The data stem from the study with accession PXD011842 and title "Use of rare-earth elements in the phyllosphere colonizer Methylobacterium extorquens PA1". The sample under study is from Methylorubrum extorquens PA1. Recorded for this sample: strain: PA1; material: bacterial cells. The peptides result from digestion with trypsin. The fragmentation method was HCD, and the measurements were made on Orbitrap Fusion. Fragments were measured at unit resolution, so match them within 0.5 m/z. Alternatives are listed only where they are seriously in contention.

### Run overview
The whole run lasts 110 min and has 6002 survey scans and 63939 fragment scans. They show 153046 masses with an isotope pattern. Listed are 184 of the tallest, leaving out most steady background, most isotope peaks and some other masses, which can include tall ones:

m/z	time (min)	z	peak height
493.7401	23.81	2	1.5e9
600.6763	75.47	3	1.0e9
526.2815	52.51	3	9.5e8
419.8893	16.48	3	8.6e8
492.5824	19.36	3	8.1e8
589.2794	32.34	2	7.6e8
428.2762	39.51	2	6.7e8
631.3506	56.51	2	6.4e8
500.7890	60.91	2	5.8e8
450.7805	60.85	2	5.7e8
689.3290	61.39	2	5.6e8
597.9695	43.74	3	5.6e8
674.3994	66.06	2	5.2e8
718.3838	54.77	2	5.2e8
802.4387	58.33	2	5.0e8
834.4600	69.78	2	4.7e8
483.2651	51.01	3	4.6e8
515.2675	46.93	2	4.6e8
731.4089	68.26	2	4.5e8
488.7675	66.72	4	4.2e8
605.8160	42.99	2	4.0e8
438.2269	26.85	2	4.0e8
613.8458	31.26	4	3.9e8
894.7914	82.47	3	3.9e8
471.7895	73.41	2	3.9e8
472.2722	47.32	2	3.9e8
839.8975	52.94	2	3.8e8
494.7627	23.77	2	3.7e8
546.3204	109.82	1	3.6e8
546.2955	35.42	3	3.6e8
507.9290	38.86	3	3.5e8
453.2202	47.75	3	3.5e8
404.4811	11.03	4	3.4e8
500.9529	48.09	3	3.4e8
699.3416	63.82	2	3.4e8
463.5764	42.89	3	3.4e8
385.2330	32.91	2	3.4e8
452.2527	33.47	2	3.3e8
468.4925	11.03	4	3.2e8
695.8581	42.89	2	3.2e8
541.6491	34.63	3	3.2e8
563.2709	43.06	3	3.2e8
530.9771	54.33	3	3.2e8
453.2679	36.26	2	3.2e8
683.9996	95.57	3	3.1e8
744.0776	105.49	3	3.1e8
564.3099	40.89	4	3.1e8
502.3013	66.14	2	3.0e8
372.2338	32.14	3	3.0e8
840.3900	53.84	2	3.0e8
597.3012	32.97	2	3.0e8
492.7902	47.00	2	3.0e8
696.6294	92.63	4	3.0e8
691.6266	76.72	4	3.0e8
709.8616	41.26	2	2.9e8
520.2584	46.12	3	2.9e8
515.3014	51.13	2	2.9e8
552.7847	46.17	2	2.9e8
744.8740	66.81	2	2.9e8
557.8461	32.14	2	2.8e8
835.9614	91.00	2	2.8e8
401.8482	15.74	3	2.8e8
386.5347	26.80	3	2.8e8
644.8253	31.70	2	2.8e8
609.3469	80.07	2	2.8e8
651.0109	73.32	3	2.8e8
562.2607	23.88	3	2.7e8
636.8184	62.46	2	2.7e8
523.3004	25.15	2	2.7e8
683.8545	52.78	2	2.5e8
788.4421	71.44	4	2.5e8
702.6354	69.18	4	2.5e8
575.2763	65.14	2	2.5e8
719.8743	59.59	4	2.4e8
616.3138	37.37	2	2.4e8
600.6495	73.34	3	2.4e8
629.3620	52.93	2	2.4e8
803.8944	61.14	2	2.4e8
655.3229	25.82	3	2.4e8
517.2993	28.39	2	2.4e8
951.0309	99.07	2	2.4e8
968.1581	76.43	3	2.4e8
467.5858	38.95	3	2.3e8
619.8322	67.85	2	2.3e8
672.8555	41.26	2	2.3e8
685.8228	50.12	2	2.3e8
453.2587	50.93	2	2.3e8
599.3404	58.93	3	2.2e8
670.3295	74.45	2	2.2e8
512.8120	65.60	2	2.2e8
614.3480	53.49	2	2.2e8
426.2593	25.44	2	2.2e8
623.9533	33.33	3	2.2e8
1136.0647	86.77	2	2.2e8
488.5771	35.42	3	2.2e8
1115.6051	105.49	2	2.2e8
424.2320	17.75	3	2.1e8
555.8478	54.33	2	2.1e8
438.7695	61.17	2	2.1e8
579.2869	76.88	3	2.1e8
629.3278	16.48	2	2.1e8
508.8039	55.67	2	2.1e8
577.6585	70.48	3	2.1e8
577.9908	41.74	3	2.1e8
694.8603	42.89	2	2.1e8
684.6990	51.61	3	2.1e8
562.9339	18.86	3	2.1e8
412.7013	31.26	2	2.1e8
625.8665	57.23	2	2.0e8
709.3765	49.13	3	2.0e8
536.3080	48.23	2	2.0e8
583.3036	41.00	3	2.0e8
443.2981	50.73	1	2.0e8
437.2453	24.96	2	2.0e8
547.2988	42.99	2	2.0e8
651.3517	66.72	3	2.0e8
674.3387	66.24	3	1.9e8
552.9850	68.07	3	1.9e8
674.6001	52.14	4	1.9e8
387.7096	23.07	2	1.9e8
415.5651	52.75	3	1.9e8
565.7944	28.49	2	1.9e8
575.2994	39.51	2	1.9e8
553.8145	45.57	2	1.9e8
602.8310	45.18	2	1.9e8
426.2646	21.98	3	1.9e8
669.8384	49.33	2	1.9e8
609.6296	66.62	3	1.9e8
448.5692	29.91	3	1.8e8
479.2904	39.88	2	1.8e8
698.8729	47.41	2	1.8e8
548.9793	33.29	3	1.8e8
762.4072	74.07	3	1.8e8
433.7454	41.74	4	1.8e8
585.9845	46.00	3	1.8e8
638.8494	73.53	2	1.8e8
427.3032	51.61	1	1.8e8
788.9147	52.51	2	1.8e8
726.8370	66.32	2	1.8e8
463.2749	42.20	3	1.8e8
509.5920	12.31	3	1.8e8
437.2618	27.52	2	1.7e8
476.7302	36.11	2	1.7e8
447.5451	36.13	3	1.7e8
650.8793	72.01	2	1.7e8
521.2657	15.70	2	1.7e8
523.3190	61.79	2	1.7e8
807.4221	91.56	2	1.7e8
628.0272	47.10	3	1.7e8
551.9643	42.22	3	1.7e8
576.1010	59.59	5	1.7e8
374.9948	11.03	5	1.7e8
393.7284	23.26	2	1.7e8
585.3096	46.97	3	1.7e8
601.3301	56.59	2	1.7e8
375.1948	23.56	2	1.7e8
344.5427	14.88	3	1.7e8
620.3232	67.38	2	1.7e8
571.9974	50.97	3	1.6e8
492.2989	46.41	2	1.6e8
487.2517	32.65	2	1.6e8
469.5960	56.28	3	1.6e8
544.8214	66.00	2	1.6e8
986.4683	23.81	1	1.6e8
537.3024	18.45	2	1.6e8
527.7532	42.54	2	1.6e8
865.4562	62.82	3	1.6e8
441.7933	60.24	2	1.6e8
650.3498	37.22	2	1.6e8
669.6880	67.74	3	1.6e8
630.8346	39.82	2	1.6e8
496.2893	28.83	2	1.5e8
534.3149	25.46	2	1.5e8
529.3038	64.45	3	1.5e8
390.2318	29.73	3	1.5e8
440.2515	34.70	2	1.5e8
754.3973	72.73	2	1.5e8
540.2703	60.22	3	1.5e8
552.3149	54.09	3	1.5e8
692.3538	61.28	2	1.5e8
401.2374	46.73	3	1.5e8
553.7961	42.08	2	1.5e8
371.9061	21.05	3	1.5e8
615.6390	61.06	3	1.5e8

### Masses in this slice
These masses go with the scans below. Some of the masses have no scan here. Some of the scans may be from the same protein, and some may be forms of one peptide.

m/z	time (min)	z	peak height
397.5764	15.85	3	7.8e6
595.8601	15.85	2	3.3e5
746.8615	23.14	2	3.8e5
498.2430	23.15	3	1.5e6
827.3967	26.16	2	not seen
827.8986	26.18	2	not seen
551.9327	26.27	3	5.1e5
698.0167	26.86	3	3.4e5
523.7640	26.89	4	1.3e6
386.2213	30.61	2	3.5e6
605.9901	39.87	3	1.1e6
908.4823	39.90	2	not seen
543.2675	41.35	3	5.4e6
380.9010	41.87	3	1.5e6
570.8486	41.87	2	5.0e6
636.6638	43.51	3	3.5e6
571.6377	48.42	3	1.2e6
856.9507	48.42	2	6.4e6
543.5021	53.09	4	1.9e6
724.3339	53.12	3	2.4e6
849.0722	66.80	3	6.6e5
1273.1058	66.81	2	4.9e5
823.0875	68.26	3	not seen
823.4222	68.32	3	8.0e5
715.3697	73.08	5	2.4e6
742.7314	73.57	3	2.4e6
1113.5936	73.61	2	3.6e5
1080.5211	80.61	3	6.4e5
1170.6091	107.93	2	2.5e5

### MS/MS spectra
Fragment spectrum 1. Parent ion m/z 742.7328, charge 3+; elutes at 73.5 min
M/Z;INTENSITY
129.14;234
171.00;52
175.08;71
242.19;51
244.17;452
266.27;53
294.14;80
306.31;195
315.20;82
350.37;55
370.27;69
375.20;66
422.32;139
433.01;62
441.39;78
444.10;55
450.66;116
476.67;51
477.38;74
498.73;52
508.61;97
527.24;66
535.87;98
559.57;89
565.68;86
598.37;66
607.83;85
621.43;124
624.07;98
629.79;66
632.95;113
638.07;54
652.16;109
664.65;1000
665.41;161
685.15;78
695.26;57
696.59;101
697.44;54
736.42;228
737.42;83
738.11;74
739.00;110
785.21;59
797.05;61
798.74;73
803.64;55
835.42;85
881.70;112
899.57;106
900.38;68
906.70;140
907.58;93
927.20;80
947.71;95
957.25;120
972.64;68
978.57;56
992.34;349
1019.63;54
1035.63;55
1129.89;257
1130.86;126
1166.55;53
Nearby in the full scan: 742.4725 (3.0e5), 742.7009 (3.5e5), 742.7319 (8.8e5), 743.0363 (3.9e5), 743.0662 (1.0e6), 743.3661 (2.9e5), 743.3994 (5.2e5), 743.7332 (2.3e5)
Peptide call: KGEVLATVTPPVQAVDLSDMR
Chance of being right: 99%
Peak assignments:
306.31,y2
621.43,y5
736.42,y6
835.42,y7
906.70,y8
664.65,y12 2+
315.20,b3
598.37,b6
350.37,b7 2+
899.57,b9
450.66,b9 2+
696.59,b14 2+
803.64,b16 2+
947.71,y18-H2O 2+
881.70,b9-H2O
652.16,b13-H2O 2+
737.42,y6 M+1
900.38,b9 M+1
907.58,y8 M+1

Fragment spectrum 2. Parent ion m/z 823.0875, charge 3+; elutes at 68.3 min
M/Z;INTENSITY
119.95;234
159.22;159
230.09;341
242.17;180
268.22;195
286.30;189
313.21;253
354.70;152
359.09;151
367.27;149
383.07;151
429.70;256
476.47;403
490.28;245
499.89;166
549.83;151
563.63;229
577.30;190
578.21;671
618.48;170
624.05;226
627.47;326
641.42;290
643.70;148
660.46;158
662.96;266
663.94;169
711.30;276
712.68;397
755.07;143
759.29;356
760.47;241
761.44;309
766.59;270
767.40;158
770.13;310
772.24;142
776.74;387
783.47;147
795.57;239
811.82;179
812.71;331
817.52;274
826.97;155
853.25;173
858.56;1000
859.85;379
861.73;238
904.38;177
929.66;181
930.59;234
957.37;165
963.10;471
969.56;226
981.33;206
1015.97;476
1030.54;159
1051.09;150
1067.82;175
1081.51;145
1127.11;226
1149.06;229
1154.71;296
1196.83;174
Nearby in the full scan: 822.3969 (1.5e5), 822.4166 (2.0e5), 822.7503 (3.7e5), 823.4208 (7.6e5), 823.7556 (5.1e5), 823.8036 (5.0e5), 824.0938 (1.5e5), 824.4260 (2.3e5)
Peptide call: NGPGEGEAASVQGVALTAPTAVSVER
Chance of being right: 90%
Peak assignments:
490.28,y4
660.46,y6
761.44,y7
858.56,y8
929.66,y9
1030.54,y10
1149.06,y24 2+
641.42,b7
783.47,b9
969.56,b11
1154.71,b13
578.21,b13 2+
627.47,b14 2+
662.96,b15 2+
770.13,b17 2+
286.30,y2-H2O
1196.83,y12-H2O
618.48,b14-H2O 2+
817.52,p-H2O 3+

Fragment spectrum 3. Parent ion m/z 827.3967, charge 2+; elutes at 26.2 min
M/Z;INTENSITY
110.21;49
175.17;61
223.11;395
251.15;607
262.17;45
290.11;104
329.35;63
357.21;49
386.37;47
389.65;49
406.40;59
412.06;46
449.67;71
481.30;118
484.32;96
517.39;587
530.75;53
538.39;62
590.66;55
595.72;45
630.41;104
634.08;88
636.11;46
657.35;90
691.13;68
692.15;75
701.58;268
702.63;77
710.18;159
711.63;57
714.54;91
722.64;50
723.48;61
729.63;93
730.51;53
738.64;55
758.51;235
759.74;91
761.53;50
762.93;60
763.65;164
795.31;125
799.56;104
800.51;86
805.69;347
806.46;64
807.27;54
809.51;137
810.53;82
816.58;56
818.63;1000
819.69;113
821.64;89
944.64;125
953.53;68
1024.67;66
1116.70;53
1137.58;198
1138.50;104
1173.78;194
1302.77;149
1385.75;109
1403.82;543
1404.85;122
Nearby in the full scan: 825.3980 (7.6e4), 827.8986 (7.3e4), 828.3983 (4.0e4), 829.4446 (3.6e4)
Peptide call: HLTEGGDQDALPASSR
Chance of being right: 99%
Peak assignments:
175.17,y1
262.17,y2
517.39,y5
630.41,y6
701.58,y7
816.58,y8
944.64,y9
1116.70,y11
1173.78,y12
1302.77,y13
1403.82,y14
251.15,b2
481.30,b4
538.39,b5
710.18,b7
953.53,b9
1024.67,b10
1137.58,b11
799.56,y8-NH3
1385.75,y14-H2O
821.64,b8-NH3
223.11,a2
818.63,p-H2O 2+
1138.50,b11 M+1
1404.85,y14 M+1

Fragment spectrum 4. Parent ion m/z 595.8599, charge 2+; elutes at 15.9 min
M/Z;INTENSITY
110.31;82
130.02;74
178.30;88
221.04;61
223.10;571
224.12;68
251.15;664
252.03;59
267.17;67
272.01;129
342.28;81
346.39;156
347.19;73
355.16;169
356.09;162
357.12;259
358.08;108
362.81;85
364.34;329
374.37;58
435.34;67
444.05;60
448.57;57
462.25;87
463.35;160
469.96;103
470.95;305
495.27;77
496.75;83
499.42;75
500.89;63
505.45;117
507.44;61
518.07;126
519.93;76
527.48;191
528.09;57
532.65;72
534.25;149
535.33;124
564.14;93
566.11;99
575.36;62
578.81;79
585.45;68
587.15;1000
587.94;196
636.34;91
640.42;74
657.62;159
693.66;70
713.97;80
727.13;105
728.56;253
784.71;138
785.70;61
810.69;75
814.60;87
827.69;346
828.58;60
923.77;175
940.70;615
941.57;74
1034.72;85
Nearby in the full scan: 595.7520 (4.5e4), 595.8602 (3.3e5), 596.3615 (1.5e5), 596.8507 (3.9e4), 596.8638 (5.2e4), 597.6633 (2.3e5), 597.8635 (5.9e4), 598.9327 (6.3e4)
Peptide call: HIIVATGARPR
Chance of being right: 99%
Peak assignments:
499.42,y4
657.62,y6
728.56,y7
827.69,y8
940.70,y9
470.95,y9 2+
527.48,y10 2+
251.15,b2
364.34,b3
463.35,b4
534.25,b5
640.42,y6-NH3
810.69,y8-NH3
346.39,b3-H2O
223.10,a2
435.34,a4
587.15,p-H2O 2+
828.58,y8 M+1
941.57,y9 M+1

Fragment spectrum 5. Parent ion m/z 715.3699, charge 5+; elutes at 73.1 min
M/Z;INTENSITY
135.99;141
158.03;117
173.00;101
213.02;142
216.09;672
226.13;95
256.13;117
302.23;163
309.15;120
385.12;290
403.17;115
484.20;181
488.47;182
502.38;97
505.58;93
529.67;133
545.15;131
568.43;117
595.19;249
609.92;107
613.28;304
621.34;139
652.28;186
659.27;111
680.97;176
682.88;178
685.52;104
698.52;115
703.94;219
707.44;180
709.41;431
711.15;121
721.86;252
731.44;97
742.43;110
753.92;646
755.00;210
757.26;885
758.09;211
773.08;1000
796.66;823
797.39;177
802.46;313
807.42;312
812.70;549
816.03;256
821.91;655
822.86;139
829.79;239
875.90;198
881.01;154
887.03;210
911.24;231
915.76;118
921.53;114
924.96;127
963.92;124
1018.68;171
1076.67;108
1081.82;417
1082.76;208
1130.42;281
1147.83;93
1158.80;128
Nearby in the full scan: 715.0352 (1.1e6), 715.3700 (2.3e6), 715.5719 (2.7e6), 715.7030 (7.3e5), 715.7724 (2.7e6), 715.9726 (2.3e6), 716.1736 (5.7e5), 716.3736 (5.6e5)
Peptide call: TNVPGVYAIGDVAGPPMLAHKAEHEGVLC(cam)VETIK
Chance of being right: 50%
Alternatives: TNVPGVYAIGDVAGPPMLAHKAEHEGVIC(cam)VETIK - 50%
These differ only by I and L, which have the same mass.
Peak assignments (top candidate):
1018.68,y9
707.44,y12 2+
807.42,y14 2+
911.24,y16 2+
1081.82,y19 2+
1130.42,y20 2+
753.92,y20 3+
1158.80,y21 2+
773.08,y21 3+
796.66,y22 3+
887.03,y25 3+
216.09,b2
568.43,b6
731.44,b7
802.46,b8
135.99,Y immonium

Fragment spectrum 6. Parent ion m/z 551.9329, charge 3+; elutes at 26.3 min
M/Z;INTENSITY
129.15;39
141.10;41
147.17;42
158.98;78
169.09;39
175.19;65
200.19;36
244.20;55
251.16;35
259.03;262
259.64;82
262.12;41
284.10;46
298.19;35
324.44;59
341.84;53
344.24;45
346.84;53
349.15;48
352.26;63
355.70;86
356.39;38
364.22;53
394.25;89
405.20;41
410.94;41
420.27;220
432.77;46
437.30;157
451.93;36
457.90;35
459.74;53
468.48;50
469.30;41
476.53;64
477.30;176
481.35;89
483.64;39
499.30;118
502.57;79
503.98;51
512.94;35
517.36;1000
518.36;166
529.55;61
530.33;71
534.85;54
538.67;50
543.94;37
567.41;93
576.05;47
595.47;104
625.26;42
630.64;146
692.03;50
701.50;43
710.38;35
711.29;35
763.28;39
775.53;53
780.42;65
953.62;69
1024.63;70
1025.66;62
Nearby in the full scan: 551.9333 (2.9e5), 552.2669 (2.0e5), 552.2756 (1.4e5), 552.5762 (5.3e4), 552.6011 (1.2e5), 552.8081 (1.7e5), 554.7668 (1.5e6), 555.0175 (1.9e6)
The same neutral mass as scan 3, in a different charge state and at about the same time. Recurring here: scan 3's b4, b7, b9, b10, y1, y5, y6 and y7.
Peptide call: HLTEGGDQDALPASSR
Chance of being right: 99%
Peak assignments:
175.19,y1
420.27,y4
517.36,y5
259.64,y5 2+
630.64,y6
701.50,y7
530.33,y10 2+
251.16,b2
352.26,b3
481.35,b4
595.47,b6
710.38,b7
355.70,b7 2+
953.62,b9
477.30,b9 2+
1024.63,b10
512.94,b10 2+
244.20,y2-H2O
499.30,y5-H2O
567.41,a6
518.36,y5 M+1

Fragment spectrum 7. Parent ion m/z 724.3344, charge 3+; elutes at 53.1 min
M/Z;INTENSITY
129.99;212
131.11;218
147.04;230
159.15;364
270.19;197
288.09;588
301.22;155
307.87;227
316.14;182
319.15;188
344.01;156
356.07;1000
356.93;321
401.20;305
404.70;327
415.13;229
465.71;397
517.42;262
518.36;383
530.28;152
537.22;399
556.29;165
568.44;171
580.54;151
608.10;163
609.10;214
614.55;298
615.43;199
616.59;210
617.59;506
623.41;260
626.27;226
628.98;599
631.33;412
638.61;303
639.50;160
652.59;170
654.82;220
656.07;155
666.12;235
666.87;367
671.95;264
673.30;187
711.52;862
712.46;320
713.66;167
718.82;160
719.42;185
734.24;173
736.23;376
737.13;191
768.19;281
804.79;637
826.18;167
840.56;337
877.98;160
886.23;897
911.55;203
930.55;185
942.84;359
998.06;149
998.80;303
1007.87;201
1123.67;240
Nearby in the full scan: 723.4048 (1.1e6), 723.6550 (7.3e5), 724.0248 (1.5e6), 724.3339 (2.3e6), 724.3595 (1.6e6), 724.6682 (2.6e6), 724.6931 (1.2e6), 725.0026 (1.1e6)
Peptide call: SAEIYHYMQHASDYGLSAK
Chance of being right: 99%
Peak assignments:
147.04,y1
638.61,y6
840.56,y8
911.55,y9
736.23,y13 2+
804.79,y14 2+
886.23,y15 2+
942.84,y16 2+
628.98,y16 3+
671.95,y17 3+
159.15,b2
288.09,b3
401.20,b4
1123.67,b9
270.19,b3-H2O
131.11,a2
639.50,y6 M+1

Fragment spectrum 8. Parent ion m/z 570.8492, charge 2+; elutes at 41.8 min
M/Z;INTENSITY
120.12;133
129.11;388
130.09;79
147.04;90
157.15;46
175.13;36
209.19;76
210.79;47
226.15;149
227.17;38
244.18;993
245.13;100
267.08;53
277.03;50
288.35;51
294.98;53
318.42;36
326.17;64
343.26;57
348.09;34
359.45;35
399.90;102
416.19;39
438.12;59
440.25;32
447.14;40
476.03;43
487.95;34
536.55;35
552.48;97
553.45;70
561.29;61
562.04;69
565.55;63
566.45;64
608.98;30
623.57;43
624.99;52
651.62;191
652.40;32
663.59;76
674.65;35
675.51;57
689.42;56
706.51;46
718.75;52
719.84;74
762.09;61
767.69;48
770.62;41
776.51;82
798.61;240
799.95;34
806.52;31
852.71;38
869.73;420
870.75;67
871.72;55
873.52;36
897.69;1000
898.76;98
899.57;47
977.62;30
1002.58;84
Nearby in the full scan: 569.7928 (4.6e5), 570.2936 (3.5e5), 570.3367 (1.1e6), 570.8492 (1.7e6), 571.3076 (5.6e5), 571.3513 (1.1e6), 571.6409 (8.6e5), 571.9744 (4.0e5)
Peptide call: RLPGGAVFVPK
Chance of being right: 99%
Peak assignments:
147.04,y1
244.18,y2
343.26,y3
552.48,b6
651.62,b7
798.61,b8
399.90,b8 2+
897.69,b9
226.15,y2-H2O
977.62,b10-NH3
129.11,a1
120.12,F immonium
898.76,b9 M+1

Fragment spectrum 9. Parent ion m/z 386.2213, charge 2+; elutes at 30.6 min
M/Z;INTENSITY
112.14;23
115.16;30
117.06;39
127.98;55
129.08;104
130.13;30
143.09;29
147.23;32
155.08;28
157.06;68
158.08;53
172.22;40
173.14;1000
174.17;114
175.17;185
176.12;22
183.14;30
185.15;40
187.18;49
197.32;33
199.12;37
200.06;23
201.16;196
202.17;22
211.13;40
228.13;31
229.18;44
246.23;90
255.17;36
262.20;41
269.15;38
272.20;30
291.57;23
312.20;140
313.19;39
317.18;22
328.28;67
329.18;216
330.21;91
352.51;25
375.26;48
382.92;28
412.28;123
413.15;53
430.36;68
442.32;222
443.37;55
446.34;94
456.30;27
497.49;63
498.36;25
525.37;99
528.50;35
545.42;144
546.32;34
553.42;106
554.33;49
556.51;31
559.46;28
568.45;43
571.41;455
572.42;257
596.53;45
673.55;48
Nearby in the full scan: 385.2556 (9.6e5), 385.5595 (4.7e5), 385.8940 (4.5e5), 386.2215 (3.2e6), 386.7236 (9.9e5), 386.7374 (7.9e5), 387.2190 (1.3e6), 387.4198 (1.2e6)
Peptide call: TVELPGR
Chance of being right: 95%
Peak assignments:
175.17,y1
329.18,y3
442.32,y4
571.41,y5
201.16,b2
330.21,b3
553.42,y5-H2O
183.14,b2-H2O
173.14,a2
312.20,b3-H2O or y3-NH3

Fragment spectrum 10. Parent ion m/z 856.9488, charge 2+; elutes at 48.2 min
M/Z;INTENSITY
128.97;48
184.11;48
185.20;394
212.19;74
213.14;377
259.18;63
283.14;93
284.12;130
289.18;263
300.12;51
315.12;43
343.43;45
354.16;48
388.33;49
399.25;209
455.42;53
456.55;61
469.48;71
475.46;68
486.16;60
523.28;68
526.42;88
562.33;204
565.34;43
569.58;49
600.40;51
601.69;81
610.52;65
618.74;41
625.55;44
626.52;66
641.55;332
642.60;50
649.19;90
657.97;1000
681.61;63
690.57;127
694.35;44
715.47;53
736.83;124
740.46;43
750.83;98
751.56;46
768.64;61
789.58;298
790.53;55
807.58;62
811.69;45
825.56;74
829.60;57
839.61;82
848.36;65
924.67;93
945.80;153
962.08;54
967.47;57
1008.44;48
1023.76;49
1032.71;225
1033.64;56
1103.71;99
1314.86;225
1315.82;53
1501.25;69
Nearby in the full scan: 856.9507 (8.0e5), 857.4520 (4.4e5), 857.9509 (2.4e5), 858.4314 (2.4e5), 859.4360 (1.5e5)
Peptide call: VIADPNASGVVQSSVGGR
Chance of being right: 99%
Peak assignments:
289.18,y3
388.33,y4
475.46,y5
562.33,y6
690.57,y7
789.58,y8
945.80,y10
1032.71,y11
1103.71,y12
1314.86,y14
657.97,y14 2+
715.47,y15 2+
213.14,b2
284.12,b3
399.25,b4
610.52,b6
681.61,b7
768.64,b8
825.56,b9
924.67,b10
1023.76,b11
649.19,y14-H2O 2+
751.56,b8-NH3
185.20,a2
740.46,a8
790.53,y8 M+1
1033.64,y11 M+1
1315.82,y14 M+1

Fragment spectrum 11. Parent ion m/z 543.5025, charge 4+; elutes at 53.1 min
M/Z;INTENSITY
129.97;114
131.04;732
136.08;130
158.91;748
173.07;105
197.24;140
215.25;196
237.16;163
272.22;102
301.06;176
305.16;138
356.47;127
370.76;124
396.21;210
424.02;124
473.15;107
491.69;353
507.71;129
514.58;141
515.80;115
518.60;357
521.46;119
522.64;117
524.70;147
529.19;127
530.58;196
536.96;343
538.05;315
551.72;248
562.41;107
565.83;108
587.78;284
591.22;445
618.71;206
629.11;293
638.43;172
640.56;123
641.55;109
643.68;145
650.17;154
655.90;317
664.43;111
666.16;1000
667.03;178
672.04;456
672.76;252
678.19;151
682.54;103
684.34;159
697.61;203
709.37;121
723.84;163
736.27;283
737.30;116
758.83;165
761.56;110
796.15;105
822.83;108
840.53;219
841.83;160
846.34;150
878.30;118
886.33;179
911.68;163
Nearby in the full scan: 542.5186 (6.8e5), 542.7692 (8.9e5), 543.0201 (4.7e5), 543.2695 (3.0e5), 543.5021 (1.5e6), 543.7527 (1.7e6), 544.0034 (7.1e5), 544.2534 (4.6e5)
Same neutral mass as scan 7, at another charge and at about the same time. The peaks in common include that scan's b2, y6, y8, y9, y15 2+ and y17 3+.
Peptide call: SAEIYHYMQHASDYGLSAK
Chance of being right: 99%
Peak assignments:
305.16,y3
638.43,y6
840.53,y8
911.68,y9
536.96,y14 3+
886.33,y15 2+
591.22,y15 3+
672.04,y17 3+
158.91,b2
562.41,b9 2+
666.16,b11 2+
846.34,b7-H2O
131.04,a2
136.08,Y immonium

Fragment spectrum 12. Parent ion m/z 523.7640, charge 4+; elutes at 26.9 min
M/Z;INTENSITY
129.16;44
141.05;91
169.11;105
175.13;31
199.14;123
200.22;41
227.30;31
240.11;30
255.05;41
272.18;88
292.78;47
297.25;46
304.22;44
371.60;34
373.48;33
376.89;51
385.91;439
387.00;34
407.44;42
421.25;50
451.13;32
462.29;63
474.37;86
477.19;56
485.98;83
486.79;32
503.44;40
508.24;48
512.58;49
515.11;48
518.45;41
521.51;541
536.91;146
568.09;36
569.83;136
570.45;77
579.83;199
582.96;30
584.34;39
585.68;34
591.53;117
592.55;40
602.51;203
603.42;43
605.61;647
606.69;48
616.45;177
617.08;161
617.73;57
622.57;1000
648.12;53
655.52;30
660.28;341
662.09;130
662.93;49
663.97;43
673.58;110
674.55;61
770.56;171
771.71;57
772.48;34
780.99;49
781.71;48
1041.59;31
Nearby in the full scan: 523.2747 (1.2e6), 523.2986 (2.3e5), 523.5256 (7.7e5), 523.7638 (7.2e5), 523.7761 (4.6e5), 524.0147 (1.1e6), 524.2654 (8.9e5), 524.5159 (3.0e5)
Peptide call: HEGHSHGVEAPALPAQTTPR
Chance of being right: 99%
Peak assignments:
175.13,y1
272.18,y2
373.48,y3
474.37,y4
602.51,y5
673.58,y6
770.56,y7
385.91,y7 2+
485.98,b9 2+
1041.59,b10
521.51,b10 2+
569.83,b11 2+
605.61,b12 2+
662.09,b13 2+
655.52,y6-H2O
603.42,y5 M+1
674.55,y6 M+1
771.71,y7 M+1

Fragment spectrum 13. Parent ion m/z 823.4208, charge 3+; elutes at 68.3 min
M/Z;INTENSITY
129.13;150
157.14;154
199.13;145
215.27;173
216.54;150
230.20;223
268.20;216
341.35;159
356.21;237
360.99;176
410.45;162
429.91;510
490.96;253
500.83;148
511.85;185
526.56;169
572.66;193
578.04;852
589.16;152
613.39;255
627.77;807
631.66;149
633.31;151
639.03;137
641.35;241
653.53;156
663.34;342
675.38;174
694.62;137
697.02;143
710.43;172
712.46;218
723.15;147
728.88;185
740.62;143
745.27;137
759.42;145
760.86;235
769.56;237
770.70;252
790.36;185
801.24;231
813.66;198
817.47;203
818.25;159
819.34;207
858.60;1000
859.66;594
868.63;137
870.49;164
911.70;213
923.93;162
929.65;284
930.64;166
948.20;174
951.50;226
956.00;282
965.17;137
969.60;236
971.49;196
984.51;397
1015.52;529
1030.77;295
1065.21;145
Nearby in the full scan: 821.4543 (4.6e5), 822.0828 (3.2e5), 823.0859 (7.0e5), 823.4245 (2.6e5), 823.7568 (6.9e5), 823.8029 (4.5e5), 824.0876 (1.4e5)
Peptide call: NGPGEGEAASVQGVALTAPTAVSVER at M+1
Chance of being right: 90%
Peak assignments:
858.60,y8
429.91,y8 2+
929.65,y9
1030.77,y10
572.66,y11 2+
641.35,b7
712.46,b8
870.49,b10
969.60,b11
578.04,b13 2+
627.77,b14 2+
951.50,b11-H2O
710.43,b16-H2O 2+
613.39,a7
817.47,p-H2O 3+
859.66,y8 M+1
930.64,y9 M+1

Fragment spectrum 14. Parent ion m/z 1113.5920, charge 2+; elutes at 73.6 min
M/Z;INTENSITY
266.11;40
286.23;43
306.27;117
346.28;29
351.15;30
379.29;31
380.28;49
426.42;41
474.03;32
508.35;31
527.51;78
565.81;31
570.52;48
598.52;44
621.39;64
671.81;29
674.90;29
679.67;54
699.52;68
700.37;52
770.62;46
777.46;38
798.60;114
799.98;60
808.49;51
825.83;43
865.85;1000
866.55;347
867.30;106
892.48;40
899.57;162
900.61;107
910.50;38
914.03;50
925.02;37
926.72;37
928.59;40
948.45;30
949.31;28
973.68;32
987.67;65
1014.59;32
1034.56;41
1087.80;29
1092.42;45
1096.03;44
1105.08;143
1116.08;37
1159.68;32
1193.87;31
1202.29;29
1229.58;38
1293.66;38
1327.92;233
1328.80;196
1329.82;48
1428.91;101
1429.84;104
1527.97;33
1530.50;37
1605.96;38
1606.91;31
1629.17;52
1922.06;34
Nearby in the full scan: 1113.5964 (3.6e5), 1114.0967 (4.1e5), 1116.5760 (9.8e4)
The same neutral mass as scan 1, at another charge and at about the same time. Recurring here: scan 1's b6, b9, y2 and y5.
Peptide call: KGEVLATVTPPVQAVDLSDMR
Chance of being right: 90%
Peak assignments:
306.27,y2
508.35,y4
621.39,y5
1034.56,y9
1327.92,y12
1428.91,y13
1527.97,y14
527.51,b5
598.52,b6
699.52,b7
798.60,b8
899.57,b9
1605.96,b16
570.52,a6
770.62,a8
900.61,b9 M+1
1328.80,y12 M+1
1429.84,y13 M+1
1606.91,b16 M+1

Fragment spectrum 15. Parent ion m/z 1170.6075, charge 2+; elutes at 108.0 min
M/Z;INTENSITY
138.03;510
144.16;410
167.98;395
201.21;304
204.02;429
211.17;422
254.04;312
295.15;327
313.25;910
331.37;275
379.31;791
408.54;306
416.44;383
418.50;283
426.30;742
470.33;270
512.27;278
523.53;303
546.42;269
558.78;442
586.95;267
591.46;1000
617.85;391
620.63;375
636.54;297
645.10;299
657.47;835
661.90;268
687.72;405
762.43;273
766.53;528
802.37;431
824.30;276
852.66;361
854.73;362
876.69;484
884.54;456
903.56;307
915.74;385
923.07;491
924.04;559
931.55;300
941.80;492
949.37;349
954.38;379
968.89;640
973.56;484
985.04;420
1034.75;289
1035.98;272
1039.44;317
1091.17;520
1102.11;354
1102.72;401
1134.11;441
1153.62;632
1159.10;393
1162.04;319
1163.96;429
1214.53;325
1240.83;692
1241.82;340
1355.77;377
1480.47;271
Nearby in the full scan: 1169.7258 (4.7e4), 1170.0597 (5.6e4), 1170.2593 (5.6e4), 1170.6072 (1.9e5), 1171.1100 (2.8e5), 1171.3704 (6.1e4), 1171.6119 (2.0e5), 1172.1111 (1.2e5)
Peptide call: SVGSLPLFALDPMAGPPVPDGFR
Chance of being right: 90%
Peak assignments:
379.31,y3
591.46,y5
884.54,y8
941.80,y9
1240.83,y12
1355.77,y13
949.37,y18 2+
331.37,b4
313.25,b4-H2O
426.30,b5-H2O
523.53,b6-H2O
636.54,b7-H2O
1162.04,p-H2O 2+
1241.82,y12 M+1

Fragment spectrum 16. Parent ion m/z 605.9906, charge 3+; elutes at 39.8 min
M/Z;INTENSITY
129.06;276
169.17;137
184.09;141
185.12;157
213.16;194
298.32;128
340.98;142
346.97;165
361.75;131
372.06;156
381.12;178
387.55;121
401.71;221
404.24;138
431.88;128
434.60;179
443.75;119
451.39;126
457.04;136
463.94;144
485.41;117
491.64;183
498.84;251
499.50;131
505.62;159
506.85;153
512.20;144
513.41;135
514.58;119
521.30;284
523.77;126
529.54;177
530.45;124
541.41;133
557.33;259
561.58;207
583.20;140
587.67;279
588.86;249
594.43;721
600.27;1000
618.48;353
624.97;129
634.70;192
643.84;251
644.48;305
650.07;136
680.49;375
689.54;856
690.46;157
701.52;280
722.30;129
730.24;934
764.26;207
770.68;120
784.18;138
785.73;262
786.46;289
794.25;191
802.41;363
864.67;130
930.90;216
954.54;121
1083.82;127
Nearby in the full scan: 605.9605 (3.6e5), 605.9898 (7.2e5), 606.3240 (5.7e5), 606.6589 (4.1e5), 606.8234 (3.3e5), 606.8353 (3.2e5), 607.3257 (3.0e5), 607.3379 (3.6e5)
Peptide call: QTQGDLDQQIAITTRK
Chance of being right: 99%
Peak assignments:
404.24,y3
618.48,y5
689.54,y6
802.41,y7
587.67,y10 2+
643.84,y11 2+
701.52,y12 2+
730.24,y13 2+
794.25,y14 2+
443.75,b8 2+
213.16,b2-NH3
512.20,b5-H2O
690.46,y6 M+1

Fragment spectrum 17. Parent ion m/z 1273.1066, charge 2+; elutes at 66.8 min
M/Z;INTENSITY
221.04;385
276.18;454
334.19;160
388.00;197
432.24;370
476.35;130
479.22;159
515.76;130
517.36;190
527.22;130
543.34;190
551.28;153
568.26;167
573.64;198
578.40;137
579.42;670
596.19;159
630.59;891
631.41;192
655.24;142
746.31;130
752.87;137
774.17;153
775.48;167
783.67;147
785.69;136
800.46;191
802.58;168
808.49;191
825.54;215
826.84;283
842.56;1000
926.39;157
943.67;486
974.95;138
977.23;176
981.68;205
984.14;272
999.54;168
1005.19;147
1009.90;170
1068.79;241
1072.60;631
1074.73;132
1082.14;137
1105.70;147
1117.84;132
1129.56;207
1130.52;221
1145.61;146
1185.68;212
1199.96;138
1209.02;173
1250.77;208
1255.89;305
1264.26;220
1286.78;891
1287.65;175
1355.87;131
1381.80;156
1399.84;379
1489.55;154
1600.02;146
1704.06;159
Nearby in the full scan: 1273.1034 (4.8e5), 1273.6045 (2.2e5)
Peptide call: FTSNEPVNGAEITIETPDGPAETR
Chance of being right: 99%
Peak assignments:
276.18,y2
476.35,y4
630.59,y6
842.56,y8
943.67,y9
1072.60,y10
1185.68,y11
1286.78,y12
1399.84,y13
1600.02,y15
800.46,y15 2+
984.14,y19 2+
1105.70,y21 2+
1199.96,y23 2+
579.42,b5
775.48,b7
1704.06,b16
825.54,y8-NH3
1381.80,y13-H2O
432.24,b4-H2O
999.54,b10-H2O
1129.56,b11-NH3
1264.26,p-H2O 2+
631.41,y6 M+1
1287.65,y12 M+1

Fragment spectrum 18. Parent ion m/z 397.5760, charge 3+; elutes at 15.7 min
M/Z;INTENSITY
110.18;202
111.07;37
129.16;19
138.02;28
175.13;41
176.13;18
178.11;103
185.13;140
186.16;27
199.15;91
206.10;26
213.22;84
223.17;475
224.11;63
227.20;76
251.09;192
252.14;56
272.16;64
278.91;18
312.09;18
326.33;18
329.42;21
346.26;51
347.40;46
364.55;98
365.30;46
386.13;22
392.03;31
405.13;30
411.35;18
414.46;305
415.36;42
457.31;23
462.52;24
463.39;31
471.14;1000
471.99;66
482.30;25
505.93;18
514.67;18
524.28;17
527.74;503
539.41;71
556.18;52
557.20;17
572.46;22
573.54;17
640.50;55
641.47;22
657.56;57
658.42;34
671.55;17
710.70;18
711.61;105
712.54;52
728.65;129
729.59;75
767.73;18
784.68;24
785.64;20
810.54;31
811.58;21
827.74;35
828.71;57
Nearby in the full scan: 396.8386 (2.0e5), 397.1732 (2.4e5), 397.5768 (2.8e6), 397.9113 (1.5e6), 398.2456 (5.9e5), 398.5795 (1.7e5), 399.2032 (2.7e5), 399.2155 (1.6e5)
The same neutral mass as scan 4, at another charge and at about the same time. Recurring here: that scan's b2, b4, y6, y7, y8, y9 2+ and y10 2+.
Peptide call: HIIVATGARPR
Chance of being right: 99%
Peak assignments:
175.13,y1
272.16,y2
657.56,y6
329.42,y6 2+
728.65,y7
827.74,y8
414.46,y8 2+
471.14,y9 2+
527.74,y10 2+
251.09,b2
463.39,b4
711.61,y7-NH3
223.17,a2
364.55,b3 or y7 2+
110.18,H immonium
712.54,y7-NH3 M+1
729.59,y7 M+1

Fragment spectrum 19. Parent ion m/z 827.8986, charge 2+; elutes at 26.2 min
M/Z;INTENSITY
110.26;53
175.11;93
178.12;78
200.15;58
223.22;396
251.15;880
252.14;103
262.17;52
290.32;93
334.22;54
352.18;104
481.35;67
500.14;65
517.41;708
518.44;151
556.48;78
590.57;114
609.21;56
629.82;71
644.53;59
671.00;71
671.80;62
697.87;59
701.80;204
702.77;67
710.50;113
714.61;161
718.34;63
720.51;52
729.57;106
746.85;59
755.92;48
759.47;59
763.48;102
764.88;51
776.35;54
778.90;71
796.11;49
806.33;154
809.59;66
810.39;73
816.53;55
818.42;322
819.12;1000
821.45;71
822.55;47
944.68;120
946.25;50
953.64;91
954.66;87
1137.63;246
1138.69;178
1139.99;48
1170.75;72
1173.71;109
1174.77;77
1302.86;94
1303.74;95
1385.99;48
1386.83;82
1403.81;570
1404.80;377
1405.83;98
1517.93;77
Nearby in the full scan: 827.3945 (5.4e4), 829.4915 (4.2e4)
Peptide call: HLTEGGDQDALPASSR at M+1
Chance of being right: 99%
Peak assignments:
175.11,y1
262.17,y2
517.41,y5
816.53,y8
944.68,y9
1173.71,y12
1302.86,y13
1403.81,y14
251.15,b2
352.18,b3
481.35,b4
710.50,b7
953.64,b9
1137.63,b11
1386.83,y14-NH3
334.22,b3-H2O
821.45,b8-NH3
223.22,a2
818.42,p-H2O 2+
518.44,y5 M+1
822.55,b8-NH3 M+1
1138.69,b11 M+1
1174.77,y12 M+1
1303.74,y13 M+1
1404.80,y14 M+1

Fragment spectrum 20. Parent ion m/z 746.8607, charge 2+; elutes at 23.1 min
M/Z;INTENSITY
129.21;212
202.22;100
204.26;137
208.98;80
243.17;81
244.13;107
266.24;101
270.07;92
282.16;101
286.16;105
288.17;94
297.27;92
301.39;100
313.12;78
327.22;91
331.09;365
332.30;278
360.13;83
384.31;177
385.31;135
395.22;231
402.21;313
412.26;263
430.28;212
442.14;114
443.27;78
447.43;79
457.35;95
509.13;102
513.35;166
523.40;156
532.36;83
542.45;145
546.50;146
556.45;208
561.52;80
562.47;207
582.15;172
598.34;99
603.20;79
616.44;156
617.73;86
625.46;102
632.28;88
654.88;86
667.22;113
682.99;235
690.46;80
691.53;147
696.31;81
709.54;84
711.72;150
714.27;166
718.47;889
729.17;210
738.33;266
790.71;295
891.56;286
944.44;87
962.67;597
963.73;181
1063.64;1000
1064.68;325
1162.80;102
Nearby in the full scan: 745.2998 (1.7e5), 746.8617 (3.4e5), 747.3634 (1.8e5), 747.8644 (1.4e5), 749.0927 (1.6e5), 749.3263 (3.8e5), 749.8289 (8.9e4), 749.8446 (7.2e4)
Peptide call: GADSVTATVEDDKGK
Chance of being right: 99%
Peak assignments:
204.26,y2
332.30,y3
447.43,y4
562.47,y5
691.53,y6
891.56,y8
962.67,y9
1063.64,y10
532.36,y10 2+
1162.80,y11
582.15,y11 2+
625.46,y12 2+
682.99,y13 2+
718.47,y14 2+
129.21,b2
244.13,b3
331.09,b4
430.28,b5
313.12,b4-H2O
412.26,b5-H2O
513.35,b6-H2O
402.21,a5
963.73,y9 M+1
1064.68,y10 M+1

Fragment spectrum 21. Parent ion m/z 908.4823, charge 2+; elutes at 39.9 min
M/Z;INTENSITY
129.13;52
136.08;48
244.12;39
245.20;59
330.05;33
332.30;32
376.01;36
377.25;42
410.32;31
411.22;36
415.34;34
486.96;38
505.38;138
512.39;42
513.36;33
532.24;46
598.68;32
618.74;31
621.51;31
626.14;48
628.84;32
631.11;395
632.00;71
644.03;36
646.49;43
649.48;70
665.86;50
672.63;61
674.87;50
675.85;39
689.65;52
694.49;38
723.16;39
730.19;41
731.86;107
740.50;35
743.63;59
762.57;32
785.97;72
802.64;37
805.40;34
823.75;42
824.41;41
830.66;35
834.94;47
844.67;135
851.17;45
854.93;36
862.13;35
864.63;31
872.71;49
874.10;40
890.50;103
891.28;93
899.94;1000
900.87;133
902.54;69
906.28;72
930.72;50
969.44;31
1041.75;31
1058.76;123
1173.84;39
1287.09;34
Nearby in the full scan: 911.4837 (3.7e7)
Same neutral mass as scan 16, at another charge and at about the same time. Recurring here: that scan's y6, y7 and y11 2+.
Peptide call: QTQGDLDQQIAITTRK
Chance of being right: 99%
Peak assignments:
505.38,y4
689.65,y6
802.64,y7
930.72,y8
1058.76,y9
1173.84,y10
644.03,y11 2+
844.67,y15 2+
415.34,b4
129.13,y1-H2O
1041.75,y9-NH3
512.39,b5-H2O
740.50,b7-H2O
899.94,p-H2O 2+

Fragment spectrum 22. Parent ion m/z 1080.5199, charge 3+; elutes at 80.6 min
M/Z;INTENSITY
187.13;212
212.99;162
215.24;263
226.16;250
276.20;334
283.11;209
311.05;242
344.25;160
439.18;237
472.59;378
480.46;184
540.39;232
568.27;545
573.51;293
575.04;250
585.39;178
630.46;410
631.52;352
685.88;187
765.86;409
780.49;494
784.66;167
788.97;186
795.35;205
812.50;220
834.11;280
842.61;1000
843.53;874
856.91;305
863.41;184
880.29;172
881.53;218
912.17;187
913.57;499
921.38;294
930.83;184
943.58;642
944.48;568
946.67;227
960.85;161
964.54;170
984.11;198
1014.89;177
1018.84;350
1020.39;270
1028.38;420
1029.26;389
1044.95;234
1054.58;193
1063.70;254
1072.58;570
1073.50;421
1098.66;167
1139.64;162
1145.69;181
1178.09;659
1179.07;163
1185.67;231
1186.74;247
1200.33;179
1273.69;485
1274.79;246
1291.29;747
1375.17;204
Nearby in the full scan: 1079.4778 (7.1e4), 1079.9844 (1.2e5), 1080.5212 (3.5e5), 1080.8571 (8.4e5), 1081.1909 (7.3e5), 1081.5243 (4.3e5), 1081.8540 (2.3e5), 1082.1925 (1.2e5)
Against scan 17, this peptide measures about 694.34 Da heavier. Recurring here: that scan's y2, y6, y10, y11 and y19 2+. Moved by the same mass: that scan's b5 to 1273.69 (b10 here).
Peptide call: FYLDRFTSNEPVNGAEITIETPDGPAETR
Chance of being right: 90%
Peak assignments:
276.20,y2
573.51,y5
630.46,y6
1072.58,y10
1185.67,y11
984.11,y19 2+
1273.69,b10
685.88,b11 2+
921.38,b16 2+
1028.38,b18 2+
1054.58,y10-H2O
912.17,b16-H2O 2+
472.59,b7 2+ or y9 2+
842.61,y8 or b6
943.58,y9 or b7
1073.50,y10 M+1
1274.79,b10 M+1

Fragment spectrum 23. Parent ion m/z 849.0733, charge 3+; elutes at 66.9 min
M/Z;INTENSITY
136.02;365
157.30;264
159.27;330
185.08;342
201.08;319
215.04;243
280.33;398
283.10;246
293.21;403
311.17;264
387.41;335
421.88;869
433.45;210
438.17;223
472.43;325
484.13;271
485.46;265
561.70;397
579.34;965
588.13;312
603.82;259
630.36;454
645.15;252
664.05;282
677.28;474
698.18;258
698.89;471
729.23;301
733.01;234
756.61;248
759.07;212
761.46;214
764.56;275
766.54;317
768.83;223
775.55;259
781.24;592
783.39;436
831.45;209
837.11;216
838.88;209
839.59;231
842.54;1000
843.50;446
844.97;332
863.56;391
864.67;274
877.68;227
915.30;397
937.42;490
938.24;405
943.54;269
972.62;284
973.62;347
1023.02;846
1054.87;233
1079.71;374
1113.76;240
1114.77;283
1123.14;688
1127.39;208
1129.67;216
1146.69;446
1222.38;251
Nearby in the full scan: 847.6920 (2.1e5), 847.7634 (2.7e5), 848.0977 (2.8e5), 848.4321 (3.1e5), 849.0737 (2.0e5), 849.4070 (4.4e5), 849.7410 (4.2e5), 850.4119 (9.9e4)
Same neutral mass as scan 17, in a different charge state and at about the same time. The peaks in common include scan 17's b5, b7, y8 and y9.
Peptide call: FTSNEPVNGAEITIETPDGPAETR
Chance of being right: 90%
Peak assignments:
842.54,y8
421.88,y8 2+
943.54,y9
472.43,y9 2+
579.34,b5
775.55,b7
1146.69,b11
157.30,y1-H2O
1129.67,b11-NH3
630.36,y6 or b12 2+
843.50,y8 M+1

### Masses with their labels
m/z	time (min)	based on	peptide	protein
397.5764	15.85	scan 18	HIIVATGARPR	pdhD
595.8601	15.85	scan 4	HIIVATGARPR	pdhD
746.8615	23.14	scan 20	GADSVTATVEDDKGK	pdhD
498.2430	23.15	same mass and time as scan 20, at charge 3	GADSVTATVEDDKGK	pdhD
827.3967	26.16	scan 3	HLTEGGDQDALPASSR	GSCFA domain protein (B7KQF4)
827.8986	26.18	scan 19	HLTEGGDQDALPASSR at M+1	GSCFA domain protein (B7KQF4)
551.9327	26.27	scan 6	HLTEGGDQDALPASSR	GSCFA domain protein (B7KQF4)
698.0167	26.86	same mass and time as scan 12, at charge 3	HEGHSHGVEAPALPAQTTPR	Efflux RND transporter periplasmic adaptor subunit (A0AAX3WBK0)
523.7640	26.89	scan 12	HEGHSHGVEAPALPAQTTPR	Efflux RND transporter periplasmic adaptor subunit (A0AAX3WBK0)
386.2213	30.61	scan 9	TVELPGR	Efflux RND transporter periplasmic adaptor subunit (A0AAX3WBK0)
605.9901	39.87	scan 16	QTQGDLDQQIAITTRK	Efflux RND transporter periplasmic adaptor subunit (A0AAX3WBK0)
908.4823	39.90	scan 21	QTQGDLDQQIAITTRK	Efflux RND transporter periplasmic adaptor subunit (A0AAX3WBK0)
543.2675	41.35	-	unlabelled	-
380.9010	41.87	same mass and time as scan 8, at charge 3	RLPGGAVFVPK	Efflux RND transporter periplasmic adaptor subunit (A0AAX3WBK0)
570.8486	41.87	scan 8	RLPGGAVFVPK	Efflux RND transporter periplasmic adaptor subunit (A0AAX3WBK0)
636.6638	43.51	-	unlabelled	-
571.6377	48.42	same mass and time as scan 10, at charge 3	VIADPNASGVVQSSVGGR	Efflux RND transporter periplasmic adaptor subunit (A0AAX3WBK0)
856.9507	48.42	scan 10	VIADPNASGVVQSSVGGR	Efflux RND transporter periplasmic adaptor subunit (A0AAX3WBK0)
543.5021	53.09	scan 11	SAEIYHYMQHASDYGLSAK	pdhD
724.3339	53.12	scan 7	SAEIYHYMQHASDYGLSAK	pdhD
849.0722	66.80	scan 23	FTSNEPVNGAEITIETPDGPAETR	a variant or close relative of Efflux RND transporter periplasmic adaptor subunit (A0AAX3WBK0)
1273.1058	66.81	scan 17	FTSNEPVNGAEITIETPDGPAETR	a variant or close relative of Efflux RND transporter periplasmic adaptor subunit (A0AAX3WBK0)
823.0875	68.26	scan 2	NGPGEGEAASVQGVALTAPTAVSVER	Efflux RND transporter periplasmic adaptor subunit (A0AAX3WBK0)
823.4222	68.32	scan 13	NGPGEGEAASVQGVALTAPTAVSVER at M+1	Efflux RND transporter periplasmic adaptor subunit (A0AAX3WBK0)
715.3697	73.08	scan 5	TNVPGVYAIGDVAGPPMLAHKAEHEGVLC(cam)VETIK (I or L uncertain)	pdhD
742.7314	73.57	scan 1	KGEVLATVTPPVQAVDLSDMR	Efflux RND transporter periplasmic adaptor subunit (A0AAX3WBK0)
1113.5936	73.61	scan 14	KGEVLATVTPPVQAVDLSDMR	Efflux RND transporter periplasmic adaptor subunit (A0AAX3WBK0)
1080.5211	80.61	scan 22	FYLDRFTSNEPVNGAEITIETPDGPAETR	a variant or close relative of Efflux RND transporter periplasmic adaptor subunit (A0AAX3WBK0)
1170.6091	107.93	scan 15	SVGSLPLFALDPMAGPPVPDGFR	GSCFA domain protein (B7KQF4)

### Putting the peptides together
- Scans 1, 2, 8, 9, 10, 12, 13, 14, 16, 17, 21, 22 and 23: 9 peptides of Efflux RND transporter periplasmic adaptor subunit (KEC54_15855, A0AAX3WBK0, Methylorubrum extorquens) or of its close relatives.
- Scans 3, 6, 15 and 19: 2 peptides of GSCFA domain protein (Mchl_2879, B7KQF4, Methylorubrum extorquens). These scans cover residues 21-43 and 322-337 of its 398 residues.
- Scans 4, 5, 7, 11, 18 and 20: 4 peptides of Dihydrolipoyl dehydrogenase (pdhD, Q8KTE6, Methylorubrum extorquens). These scans cover residues 56-74, 152-162, 257-271 and 315-348 of its 479 residues.